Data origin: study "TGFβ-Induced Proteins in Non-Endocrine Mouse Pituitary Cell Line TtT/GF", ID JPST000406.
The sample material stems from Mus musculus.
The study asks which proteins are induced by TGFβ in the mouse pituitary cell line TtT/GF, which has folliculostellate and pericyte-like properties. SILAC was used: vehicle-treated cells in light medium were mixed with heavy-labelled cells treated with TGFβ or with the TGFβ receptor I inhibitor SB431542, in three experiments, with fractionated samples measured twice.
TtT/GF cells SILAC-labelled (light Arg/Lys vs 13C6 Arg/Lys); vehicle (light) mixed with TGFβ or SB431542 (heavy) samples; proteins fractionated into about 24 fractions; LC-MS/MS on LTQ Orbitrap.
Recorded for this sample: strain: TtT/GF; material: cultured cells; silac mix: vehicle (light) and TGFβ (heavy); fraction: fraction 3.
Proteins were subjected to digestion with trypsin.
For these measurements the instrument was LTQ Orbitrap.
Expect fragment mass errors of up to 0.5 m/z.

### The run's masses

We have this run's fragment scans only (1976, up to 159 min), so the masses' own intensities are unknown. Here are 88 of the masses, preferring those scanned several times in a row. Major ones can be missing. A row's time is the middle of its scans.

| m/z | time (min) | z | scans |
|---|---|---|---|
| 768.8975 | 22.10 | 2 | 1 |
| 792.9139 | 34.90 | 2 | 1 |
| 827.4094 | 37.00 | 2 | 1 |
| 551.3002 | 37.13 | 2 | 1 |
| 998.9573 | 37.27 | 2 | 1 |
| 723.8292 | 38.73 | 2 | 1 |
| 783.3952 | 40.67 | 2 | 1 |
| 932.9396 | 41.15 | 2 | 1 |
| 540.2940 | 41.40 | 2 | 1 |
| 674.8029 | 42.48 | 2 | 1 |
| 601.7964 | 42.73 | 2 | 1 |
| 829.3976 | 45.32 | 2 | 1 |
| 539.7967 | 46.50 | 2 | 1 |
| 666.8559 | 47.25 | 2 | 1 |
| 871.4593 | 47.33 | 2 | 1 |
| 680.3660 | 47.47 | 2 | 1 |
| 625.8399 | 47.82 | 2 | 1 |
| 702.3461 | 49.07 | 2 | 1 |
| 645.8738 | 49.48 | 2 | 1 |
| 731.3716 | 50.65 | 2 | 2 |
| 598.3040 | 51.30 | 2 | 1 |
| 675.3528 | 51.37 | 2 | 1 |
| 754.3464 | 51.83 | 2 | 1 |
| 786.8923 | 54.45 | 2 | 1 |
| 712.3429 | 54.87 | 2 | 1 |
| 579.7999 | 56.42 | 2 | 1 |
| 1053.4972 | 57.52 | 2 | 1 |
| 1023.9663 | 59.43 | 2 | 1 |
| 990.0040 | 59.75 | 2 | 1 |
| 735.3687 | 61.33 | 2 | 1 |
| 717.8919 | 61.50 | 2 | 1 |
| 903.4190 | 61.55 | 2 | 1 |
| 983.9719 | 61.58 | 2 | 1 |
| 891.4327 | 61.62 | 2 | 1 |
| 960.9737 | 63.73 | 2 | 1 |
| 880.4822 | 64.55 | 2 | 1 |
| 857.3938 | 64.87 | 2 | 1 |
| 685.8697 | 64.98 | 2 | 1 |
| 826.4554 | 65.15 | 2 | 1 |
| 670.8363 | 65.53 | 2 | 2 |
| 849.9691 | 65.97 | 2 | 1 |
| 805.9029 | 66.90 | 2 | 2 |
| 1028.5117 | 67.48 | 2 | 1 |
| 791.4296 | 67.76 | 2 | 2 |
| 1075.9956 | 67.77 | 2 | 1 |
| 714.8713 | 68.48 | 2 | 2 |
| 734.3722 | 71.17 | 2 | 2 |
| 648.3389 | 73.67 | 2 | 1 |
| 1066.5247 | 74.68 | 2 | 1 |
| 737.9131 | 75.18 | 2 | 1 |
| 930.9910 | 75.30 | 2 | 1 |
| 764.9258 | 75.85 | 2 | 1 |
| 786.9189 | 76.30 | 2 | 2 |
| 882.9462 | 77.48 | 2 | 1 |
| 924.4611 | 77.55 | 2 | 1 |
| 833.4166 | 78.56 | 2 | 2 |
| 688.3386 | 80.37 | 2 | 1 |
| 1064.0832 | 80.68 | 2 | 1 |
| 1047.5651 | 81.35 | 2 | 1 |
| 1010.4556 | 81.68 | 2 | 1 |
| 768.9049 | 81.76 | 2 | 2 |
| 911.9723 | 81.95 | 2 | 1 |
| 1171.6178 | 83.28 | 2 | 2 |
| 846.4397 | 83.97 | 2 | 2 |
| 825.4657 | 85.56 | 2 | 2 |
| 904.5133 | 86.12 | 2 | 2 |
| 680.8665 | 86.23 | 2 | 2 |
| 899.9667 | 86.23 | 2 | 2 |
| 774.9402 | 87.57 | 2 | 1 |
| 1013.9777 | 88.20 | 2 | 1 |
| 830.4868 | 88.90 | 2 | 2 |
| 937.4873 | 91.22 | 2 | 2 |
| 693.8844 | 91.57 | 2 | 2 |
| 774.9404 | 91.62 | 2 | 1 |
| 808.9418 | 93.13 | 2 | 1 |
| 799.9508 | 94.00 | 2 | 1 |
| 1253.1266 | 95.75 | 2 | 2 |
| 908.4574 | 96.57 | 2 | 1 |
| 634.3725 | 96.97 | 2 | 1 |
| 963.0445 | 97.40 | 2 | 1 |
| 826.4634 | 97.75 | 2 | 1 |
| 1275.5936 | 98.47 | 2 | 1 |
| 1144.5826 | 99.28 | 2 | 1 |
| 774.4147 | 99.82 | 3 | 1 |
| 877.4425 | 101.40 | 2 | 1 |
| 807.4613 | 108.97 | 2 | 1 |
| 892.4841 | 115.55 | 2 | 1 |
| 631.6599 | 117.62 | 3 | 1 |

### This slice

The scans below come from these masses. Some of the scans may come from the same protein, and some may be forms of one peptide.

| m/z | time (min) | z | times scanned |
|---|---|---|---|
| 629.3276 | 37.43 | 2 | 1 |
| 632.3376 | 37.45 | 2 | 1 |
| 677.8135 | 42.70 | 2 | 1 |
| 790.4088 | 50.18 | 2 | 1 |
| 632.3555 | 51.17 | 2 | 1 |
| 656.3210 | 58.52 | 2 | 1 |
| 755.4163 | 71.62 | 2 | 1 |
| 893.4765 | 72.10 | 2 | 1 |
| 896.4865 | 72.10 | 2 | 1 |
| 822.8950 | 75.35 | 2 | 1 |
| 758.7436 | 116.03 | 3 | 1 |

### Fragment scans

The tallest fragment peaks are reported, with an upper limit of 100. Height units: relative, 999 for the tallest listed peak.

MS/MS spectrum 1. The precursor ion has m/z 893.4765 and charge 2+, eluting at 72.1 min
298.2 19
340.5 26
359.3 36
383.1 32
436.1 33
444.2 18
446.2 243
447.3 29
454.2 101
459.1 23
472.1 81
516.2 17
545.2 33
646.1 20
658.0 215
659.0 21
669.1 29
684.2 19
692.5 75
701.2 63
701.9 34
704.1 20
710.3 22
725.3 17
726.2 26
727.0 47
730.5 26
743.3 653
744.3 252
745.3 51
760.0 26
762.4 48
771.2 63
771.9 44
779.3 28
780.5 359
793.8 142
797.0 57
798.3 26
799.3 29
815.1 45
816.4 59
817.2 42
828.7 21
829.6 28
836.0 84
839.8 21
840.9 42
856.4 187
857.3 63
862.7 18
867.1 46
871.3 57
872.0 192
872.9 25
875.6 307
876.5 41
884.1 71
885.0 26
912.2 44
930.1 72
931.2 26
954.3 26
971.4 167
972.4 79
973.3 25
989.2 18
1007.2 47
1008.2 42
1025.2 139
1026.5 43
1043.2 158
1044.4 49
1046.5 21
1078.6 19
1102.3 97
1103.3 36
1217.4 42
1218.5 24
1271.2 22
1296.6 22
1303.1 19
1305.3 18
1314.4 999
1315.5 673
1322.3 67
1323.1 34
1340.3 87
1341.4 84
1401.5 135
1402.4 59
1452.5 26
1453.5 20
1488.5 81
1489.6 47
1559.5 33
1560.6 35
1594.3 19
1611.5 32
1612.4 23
Peptide candidates:
* IIASSPDMDLPTVSALR: very high
From: Pyrroline-5-carboxylate reductase 2 (Pycr2, Q922Q4)
Fragment matches: y12 at 1314.4, y12 iso1 at 1315.5, y7 at 743.3, y15^2+ at 780.5, y7 iso1 at 744.3, y4 at 446.2, y12^2+ at 658.0, y8 at 856.4, y9 at 971.4, b10 at 1043.2, b10-H2O at 1025.2, y13 at 1401.5, b5-H2O at 454.2, y10 at 1102.3, b13 at 1340.3, b13 iso1 at 1341.4, y14 at 1488.5, b5 at 472.1, y9 iso1 at 972.4, b9 at 930.1, b13-H2O at 1322.3, y8 iso1 at 857.3, y13 iso1 at 1402.4, b8-H2O at 797.0, b10 iso1 at 1044.4, y14 iso1 at 1489.6, b8 at 815.1, b9-H2O at 912.2, y11 at 1217.4, y10 iso1 at 1103.3, y15 iso1 at 1560.6, b13-H2O iso1 at 1323.1, y5 at 545.2, y15 at 1559.5, b16 at 1611.5, y4 iso1 at 447.3, y9-NH3 at 954.3, b9 iso1 at 931.2, y7-NH3 at 726.2, y11 iso1 at 1218.5, b16 iso1 at 1612.4, y12-H2O at 1296.6, y6 at 646.1, b7 at 684.2

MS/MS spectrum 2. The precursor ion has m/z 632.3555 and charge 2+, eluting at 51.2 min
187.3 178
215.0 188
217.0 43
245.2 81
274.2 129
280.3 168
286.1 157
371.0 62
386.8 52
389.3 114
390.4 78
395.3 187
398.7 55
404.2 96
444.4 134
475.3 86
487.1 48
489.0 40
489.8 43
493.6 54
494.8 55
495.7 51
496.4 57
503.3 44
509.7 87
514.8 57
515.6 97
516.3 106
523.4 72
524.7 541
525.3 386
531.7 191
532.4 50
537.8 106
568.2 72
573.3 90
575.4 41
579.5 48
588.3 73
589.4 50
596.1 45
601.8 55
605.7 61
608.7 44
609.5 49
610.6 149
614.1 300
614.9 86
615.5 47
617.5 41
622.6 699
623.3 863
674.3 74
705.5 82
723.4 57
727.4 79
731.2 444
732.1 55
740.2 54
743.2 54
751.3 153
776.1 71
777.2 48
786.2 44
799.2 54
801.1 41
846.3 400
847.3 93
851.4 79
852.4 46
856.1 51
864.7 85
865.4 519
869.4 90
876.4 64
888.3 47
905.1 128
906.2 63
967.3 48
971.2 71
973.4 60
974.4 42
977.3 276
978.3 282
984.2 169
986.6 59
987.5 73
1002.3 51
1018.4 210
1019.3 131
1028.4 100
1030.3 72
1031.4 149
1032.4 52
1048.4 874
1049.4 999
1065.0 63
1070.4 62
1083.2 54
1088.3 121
Peptide candidates:
* TIALNQVEDVR(+6.02): very high
From: Mitochondrial import inner membrane translocase subunit TIM50 (Timm50, Q9D880)
Fragment matches: y9 at 1049.4, y7 at 865.4, y9^2+ at 525.3, y8 at 978.3, b2 at 215.0, y3 at 395.3, a2 at 187.3, y2 at 280.3, b3 at 286.1, y6 at 751.3, y9-H2O at 1031.4, b8 at 869.4, b8-H2O at 851.4, b7-NH3 at 723.4, b7 at 740.2, y9-H2O iso1 at 1032.4

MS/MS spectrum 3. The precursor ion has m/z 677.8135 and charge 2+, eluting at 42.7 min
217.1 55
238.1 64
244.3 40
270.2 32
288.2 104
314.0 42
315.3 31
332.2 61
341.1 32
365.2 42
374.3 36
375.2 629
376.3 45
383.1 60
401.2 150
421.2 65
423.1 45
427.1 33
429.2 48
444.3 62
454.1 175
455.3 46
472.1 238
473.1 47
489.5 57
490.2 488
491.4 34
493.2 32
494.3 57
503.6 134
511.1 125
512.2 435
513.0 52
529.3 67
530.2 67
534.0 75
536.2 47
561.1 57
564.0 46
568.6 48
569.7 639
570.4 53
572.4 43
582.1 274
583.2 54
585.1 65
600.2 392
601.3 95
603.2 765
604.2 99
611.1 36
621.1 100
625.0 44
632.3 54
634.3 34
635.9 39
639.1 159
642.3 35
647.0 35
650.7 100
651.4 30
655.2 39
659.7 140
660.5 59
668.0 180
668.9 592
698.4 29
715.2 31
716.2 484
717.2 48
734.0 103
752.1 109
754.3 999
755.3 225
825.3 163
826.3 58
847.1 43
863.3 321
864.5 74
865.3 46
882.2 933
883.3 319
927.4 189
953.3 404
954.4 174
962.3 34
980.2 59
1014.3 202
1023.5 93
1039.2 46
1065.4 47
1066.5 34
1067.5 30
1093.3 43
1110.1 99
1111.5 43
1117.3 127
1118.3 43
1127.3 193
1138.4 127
Peptide candidates:
* SEDC(+57.02)FILDHGR(+6.02): very high
From: Gelsolin (Gsn, P13020)
Fragment matches: y5 at 603.2, y9^2+ at 569.7, y3 at 375.2, p-H2O^2+ at 668.9, y4 at 490.2, y6 at 716.2, y8^2+ at 512.2, y7 at 863.3, y4-H2O at 472.1, b5 at 639.1, b9 at 1117.3, y9 at 1138.4, b6 at 752.1, b5-H2O at 621.1, y5 iso1 at 604.2, y8 at 1023.5, y2 at 238.1, b2 at 217.1, y6 iso1 at 717.2, b7 at 865.3, y3 iso1 at 376.3, b9 iso1 at 1118.3, b3-H2O at 314.0, y4 iso1 at 491.4, b8-H2O at 962.3, y6-H2O at 698.4

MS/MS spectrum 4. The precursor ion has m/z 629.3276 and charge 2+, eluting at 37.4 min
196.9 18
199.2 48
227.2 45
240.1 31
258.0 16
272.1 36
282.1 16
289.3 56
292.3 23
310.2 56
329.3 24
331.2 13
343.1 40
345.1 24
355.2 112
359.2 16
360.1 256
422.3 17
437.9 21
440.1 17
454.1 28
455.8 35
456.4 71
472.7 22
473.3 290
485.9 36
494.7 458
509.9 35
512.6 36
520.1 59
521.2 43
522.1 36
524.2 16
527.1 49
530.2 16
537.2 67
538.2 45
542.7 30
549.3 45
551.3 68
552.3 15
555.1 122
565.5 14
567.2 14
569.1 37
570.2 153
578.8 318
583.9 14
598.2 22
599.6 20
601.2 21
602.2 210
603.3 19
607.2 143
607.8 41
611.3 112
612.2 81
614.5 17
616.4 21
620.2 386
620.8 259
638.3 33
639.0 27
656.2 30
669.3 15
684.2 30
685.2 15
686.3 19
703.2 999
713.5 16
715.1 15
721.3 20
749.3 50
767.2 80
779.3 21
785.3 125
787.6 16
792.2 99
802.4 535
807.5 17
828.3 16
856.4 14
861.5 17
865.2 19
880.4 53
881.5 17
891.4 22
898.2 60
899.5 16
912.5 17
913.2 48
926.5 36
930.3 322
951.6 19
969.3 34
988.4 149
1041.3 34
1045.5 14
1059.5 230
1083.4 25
Peptide candidates:
* TPEQVTEIANR: very high
From: Mitochondrial import inner membrane translocase subunit TIM50 (Timm50, Q9D880)
Fragment matches: y6 at 703.2, y7 at 802.4, p-H2O^2+ at 620.2, y8 at 930.3, y10^2+ at 578.8, y4 at 473.3, y3 at 360.1, y9 at 1059.5, y5 at 602.2, b7 at 785.3, b5 at 555.1, b7-H2O at 767.2, b5-H2O at 537.2, y2 at 289.3, b3-H2O at 310.2, b8-H2O at 880.4, b2 at 199.2, y2-NH3 at 272.1, b9 at 969.3, b6-H2O at 638.3, b6 at 656.2, b10 at 1083.4, y5 iso1 at 603.3

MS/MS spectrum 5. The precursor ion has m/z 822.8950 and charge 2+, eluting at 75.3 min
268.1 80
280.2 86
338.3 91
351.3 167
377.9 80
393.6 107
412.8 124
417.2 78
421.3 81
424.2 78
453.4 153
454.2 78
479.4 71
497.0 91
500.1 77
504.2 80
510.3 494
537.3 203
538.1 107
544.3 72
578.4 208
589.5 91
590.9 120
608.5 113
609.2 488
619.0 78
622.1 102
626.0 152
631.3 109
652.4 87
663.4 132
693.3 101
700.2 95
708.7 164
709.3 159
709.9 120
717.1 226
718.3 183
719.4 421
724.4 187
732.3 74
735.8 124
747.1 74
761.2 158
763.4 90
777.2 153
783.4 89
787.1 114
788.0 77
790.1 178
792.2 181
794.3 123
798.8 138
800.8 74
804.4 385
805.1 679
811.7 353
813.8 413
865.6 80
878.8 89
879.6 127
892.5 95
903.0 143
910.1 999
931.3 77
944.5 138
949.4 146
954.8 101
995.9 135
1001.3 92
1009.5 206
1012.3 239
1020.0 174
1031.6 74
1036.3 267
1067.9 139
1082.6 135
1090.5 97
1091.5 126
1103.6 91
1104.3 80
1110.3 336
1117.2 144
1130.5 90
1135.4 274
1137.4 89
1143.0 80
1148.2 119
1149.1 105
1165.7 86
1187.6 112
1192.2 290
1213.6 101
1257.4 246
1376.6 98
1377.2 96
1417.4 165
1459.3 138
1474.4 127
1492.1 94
Peptide candidates:
* NIC(+57.02)FTVWDVGGQDK(+6.02): very high
From: ADP-ribosylation factor 5 (Arf5, P84084) (or a close relative)
Fragment matches: y8 at 910.1, y5 at 510.3, y6 at 609.2, p-H2O^2+ at 813.8, y10 at 1110.3, b10 at 1192.2, b9 at 1135.4, b8 at 1036.3, y11 at 1257.4, b6-H2O at 717.1, y9 at 1009.5, y7 at 724.4, y12 at 1417.4, y12^2+ at 709.3, b13-H2O at 1474.4, y2 at 268.1, b5-NH3 at 619.0

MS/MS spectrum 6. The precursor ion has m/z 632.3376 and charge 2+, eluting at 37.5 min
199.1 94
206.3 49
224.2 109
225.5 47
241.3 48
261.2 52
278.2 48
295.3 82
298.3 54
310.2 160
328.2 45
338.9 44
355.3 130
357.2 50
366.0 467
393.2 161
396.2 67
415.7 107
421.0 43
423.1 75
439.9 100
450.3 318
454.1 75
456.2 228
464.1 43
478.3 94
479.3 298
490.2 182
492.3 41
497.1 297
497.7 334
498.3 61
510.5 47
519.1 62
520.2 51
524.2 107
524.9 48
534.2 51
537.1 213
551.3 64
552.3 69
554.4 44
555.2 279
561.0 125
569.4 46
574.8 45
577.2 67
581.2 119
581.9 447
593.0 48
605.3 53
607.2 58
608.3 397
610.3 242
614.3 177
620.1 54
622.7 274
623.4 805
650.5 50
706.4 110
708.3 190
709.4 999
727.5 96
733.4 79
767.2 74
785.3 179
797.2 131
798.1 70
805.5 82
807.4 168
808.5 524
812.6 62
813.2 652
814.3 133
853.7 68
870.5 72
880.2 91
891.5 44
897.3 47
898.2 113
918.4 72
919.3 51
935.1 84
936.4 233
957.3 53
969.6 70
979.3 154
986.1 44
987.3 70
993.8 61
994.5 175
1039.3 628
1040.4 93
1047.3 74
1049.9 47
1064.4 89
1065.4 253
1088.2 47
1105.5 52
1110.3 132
Relative to scan 4, the neutral mass is about 6.02 Da heavier. The peaks in common include scan 4's b2, b5, b7 and b9. Moved by the same mass: that scan's y2 to 295.3, y3 to 366.0, y4 to 479.3, y5 to 608.3, y6 to 709.4.
Peptide candidates:
* TPEQVTEIANR(+6.02): very high
From: Mitochondrial import inner membrane translocase subunit TIM50 (Timm50, Q9D880)
Fragment matches: y6 at 709.4, p-H2O^2+ at 623.4, y7 at 808.5, y3 at 366.0, y10^2+ at 581.9, y5 at 608.3, y4 at 479.3, b5 at 555.2, y9 at 1065.4, y8 at 936.4, b4 at 456.2, b5-H2O at 537.1, b7 at 785.3, b3-H2O at 310.2, y6^2+ at 355.3, b8 at 898.2, b2 at 199.1, y2 at 295.3, y8-H2O at 918.4, b9 at 969.6, y8-H2O iso1 at 919.3, y2-NH3 at 278.2, b3 at 328.2

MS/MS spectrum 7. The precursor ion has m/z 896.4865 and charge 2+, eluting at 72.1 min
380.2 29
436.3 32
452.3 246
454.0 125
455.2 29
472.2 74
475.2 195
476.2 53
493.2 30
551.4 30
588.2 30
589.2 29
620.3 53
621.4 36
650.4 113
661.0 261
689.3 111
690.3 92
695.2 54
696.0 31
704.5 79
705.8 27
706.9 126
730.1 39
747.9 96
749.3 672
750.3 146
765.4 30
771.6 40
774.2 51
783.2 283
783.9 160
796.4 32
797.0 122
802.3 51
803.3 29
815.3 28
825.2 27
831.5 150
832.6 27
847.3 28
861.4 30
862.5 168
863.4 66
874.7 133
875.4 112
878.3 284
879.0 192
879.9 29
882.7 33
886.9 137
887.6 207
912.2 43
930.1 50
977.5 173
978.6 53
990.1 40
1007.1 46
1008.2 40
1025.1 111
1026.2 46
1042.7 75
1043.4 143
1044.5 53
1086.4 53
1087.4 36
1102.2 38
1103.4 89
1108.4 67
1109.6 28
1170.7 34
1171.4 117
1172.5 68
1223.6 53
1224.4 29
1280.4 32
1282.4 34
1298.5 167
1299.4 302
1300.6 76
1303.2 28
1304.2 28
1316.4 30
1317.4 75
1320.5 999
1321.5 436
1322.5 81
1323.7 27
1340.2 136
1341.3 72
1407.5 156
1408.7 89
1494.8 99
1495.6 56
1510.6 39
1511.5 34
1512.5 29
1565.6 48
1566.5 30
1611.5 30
Compared with scan 1, this peptide measures about 6.02 Da heavier. Shared peaks include that scan's b5, b8 and b10. Shifted by that mass: scan 1's y4 to 452.3, y7 to 749.3, y8 to 862.5, y9 to 977.5, y10 to 1108.4.
Peptide candidates:
* IIASSPDMDLPTVSALR(+6.02): very high
From: Pyrroline-5-carboxylate reductase 2 (Pycr2, Q922Q4)
Fragment matches: y12 at 1320.5, y7 at 749.3, y12 iso1 at 1321.5, y15^2+ at 783.2, y12^2+ at 661.0, y4 at 452.3, p-H2O^2+ at 887.6, y9 at 977.5, y8 at 862.5, y13 at 1407.5, y7 iso1 at 750.3, b10 at 1043.4, b5-H2O at 454.0, y14 at 1494.8, y14^2+ at 747.9, y13 iso1 at 1408.7, b5 at 472.2, y10 at 1108.4, y8 iso1 at 863.4, y14 iso1 at 1495.6, b10 iso1 at 1044.5, y9 iso1 at 978.6, y15 at 1565.6, y15 iso1 at 1566.5, y10 iso1 at 1109.6, b8 at 815.3

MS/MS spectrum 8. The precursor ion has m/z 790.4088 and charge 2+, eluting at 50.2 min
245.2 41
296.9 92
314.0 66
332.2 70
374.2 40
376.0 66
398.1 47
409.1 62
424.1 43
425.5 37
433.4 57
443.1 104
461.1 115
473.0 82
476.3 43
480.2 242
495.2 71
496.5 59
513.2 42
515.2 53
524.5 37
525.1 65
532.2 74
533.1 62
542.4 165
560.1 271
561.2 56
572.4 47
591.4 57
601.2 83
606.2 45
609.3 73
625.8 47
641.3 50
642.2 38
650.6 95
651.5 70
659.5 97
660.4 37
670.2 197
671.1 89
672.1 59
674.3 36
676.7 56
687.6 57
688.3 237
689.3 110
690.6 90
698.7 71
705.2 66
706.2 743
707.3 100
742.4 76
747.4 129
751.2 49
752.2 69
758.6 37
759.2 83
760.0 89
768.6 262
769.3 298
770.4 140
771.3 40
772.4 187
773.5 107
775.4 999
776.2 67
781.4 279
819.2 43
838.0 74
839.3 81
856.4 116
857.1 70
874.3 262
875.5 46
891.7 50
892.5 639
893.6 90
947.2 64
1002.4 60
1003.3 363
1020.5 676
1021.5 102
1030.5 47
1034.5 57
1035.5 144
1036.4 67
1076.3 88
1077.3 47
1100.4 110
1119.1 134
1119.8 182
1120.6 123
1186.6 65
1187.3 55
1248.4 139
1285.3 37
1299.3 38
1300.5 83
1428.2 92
Peptide candidates:
* SPFEVQVSPEAGAQK(+6.02): very high
From: Filamin-C (Flnc, Q8VHX6)
Fragment matches: y7 at 706.2, y10 at 1020.5, y9 at 892.5, b7-H2O at 769.3, p-H2O^2+ at 781.4, b5 at 560.1, b8 at 874.3, y5 at 480.2, b6 at 688.3, b6-H2O at 670.2, y11 at 1119.8, b7-H2O iso1 at 770.4, y12 at 1248.4, y11 iso1 at 1120.6, b8-H2O at 856.4, b4 at 461.1, b6 iso1 at 689.3, b10 at 1100.4, b4-H2O at 443.1, y10 iso1 at 1021.5, y7 iso1 at 707.3, y9 iso1 at 893.6, a5 at 532.2, y6 at 609.3, b3 at 332.2, b3-H2O at 314.0, y4 at 409.1, y10-H2O at 1002.4, b5 iso1 at 561.2

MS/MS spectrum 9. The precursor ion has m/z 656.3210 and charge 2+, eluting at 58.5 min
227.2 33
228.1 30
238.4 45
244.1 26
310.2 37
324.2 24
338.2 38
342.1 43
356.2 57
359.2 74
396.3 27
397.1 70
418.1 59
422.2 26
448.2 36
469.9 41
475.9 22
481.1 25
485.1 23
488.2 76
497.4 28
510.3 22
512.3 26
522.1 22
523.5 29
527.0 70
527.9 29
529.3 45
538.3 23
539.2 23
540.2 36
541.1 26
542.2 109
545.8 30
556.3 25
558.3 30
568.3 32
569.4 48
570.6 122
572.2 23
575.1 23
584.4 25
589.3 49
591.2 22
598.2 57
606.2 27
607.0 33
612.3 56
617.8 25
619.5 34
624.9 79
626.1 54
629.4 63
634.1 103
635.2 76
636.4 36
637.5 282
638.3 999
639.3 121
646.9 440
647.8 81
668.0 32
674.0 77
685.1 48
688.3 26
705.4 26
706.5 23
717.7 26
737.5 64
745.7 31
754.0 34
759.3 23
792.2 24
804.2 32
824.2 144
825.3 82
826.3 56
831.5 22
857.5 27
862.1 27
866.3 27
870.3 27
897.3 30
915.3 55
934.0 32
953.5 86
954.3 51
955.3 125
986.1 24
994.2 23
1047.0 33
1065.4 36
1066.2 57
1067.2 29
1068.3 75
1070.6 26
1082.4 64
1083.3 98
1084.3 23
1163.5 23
Peptide candidates:
* WGDESVPGSPFK(+6.02): very high
From: Filamin-C (Flnc, Q8VHX6)
Fragment matches: y6 at 638.3, p-H2O^2+ at 646.9, y8 at 824.2, y6 iso1 at 639.3, y9 at 953.5, y8 iso1 at 825.3, b4 at 488.2, b3 at 359.2, y3 at 397.1, b9 at 915.3, y9 iso1 at 954.3, b9-H2O at 897.3, b2 at 244.1, b5 at 575.1

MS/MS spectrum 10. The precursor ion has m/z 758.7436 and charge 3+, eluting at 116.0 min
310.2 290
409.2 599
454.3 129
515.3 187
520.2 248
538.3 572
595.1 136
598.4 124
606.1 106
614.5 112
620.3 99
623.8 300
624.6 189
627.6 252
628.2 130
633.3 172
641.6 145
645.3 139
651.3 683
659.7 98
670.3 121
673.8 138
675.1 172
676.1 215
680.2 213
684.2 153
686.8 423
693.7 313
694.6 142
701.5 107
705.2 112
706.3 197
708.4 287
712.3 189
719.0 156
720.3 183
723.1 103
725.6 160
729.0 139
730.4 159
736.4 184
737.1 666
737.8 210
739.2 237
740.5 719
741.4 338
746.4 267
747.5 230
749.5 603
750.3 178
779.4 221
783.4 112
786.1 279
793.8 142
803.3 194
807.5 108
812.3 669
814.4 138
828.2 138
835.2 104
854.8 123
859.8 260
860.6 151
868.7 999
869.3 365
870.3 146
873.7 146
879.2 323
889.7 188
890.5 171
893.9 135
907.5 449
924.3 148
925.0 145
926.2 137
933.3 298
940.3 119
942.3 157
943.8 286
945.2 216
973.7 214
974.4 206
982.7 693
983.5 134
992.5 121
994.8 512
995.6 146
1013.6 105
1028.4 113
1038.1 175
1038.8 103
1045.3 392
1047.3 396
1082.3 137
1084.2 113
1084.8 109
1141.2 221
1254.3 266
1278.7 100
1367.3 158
Peptide candidates:
* ALTPLQEEMAGLLQQIEVER(+6.02): very high
From: Large ribosomal subunit protein mL46 (Mrpl46, Q9EQI8)
Fragment matches: y5 at 651.3, b15^2+ at 812.3, y3 at 409.2, y4 at 538.3, y17^2+ at 994.8, y7 at 907.5, b19^2+ at 1047.3, y18^2+ at 1045.3, b16^2+ at 869.3, y2 at 310.2, y4-H2O at 520.2, y6 at 779.4, b7-NH3 at 736.4

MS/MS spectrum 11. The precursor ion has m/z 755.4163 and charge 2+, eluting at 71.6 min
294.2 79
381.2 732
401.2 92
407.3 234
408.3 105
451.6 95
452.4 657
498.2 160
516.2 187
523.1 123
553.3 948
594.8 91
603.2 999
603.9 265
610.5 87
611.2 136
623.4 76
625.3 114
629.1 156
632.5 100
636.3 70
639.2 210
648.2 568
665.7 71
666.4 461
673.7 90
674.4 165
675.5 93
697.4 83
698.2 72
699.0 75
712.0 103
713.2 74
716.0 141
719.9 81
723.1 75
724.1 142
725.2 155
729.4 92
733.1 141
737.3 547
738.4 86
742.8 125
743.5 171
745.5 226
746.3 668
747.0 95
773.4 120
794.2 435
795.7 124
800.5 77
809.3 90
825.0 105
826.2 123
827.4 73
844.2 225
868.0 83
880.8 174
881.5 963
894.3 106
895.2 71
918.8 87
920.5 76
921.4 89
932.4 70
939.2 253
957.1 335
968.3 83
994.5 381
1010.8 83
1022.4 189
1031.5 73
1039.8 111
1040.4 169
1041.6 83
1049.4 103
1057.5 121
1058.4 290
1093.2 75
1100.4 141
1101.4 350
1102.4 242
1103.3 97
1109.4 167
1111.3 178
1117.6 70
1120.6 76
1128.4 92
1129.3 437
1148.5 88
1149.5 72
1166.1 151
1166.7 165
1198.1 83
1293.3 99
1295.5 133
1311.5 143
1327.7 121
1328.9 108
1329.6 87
Peptide candidates:
* ITEGDLSQLTASIR(+6.02): very high
From: Filamin-C (Flnc, Q8VHX6)
Fragment matches: y8 at 881.5, y5 at 553.3, y3 at 381.2, p-H2O^2+ at 746.3, y4 at 452.4, y12^2+ at 648.2, y6 at 666.4, b11 at 1129.3, y7 at 794.2, y9 at 994.5, b10 at 1058.4, b8 at 844.2, b5 at 516.2, b10-H2O at 1040.4, y10 at 1109.4, y11 at 1166.7, b5-H2O at 498.2, b6 at 629.1, b6-H2O at 611.2, y12 at 1295.5, b4 at 401.2, b13 at 1329.6, y2 at 294.2, y13^2+ at 699.0

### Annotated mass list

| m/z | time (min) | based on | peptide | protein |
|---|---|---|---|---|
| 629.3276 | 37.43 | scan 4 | TPEQVTEIANR | Timm50 |
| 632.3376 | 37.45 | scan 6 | TPEQVTEIANR(+6.02) | Timm50 |
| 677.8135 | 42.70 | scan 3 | SEDC(+57.02)FILDHGR(+6.02) | Gsn |
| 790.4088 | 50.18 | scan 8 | SPFEVQVSPEAGAQK(+6.02) | Flnc |
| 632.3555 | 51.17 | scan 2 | TIALNQVEDVR(+6.02) | Timm50 |
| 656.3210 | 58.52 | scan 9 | WGDESVPGSPFK(+6.02) | Flnc |
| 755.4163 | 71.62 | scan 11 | ITEGDLSQLTASIR(+6.02) | Flnc |
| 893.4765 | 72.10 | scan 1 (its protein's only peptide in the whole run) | IIASSPDMDLPTVSALR | Pycr2 (rests on one peptide) |
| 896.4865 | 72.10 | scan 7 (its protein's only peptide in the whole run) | IIASSPDMDLPTVSALR(+6.02) | Pycr2 (rests on one peptide) |
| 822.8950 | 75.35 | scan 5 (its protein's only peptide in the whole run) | NIC(+57.02)FTVWDVGGQDK(+6.02) | Arf5 (or a close relative) (rests on one peptide) |
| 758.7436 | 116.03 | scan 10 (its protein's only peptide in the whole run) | ALTPLQEEMAGLLQQIEVER(+6.02) | Mrpl46 (rests on one peptide) |

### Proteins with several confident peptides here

- Scans 2, 4 and 6: 2 peptides of Mitochondrial import inner membrane translocase subunit TIM50 (Timm50, Q9D880). These scans cover residues 33-43 and 285-295 of its 353 residues.
- Scans 8, 9 and 11: 3 peptides of Filamin-C (Flnc, Q8VHX6). These scans cover residues 560-574, 1970-1983 and 2711-2722 of its 2726 residues.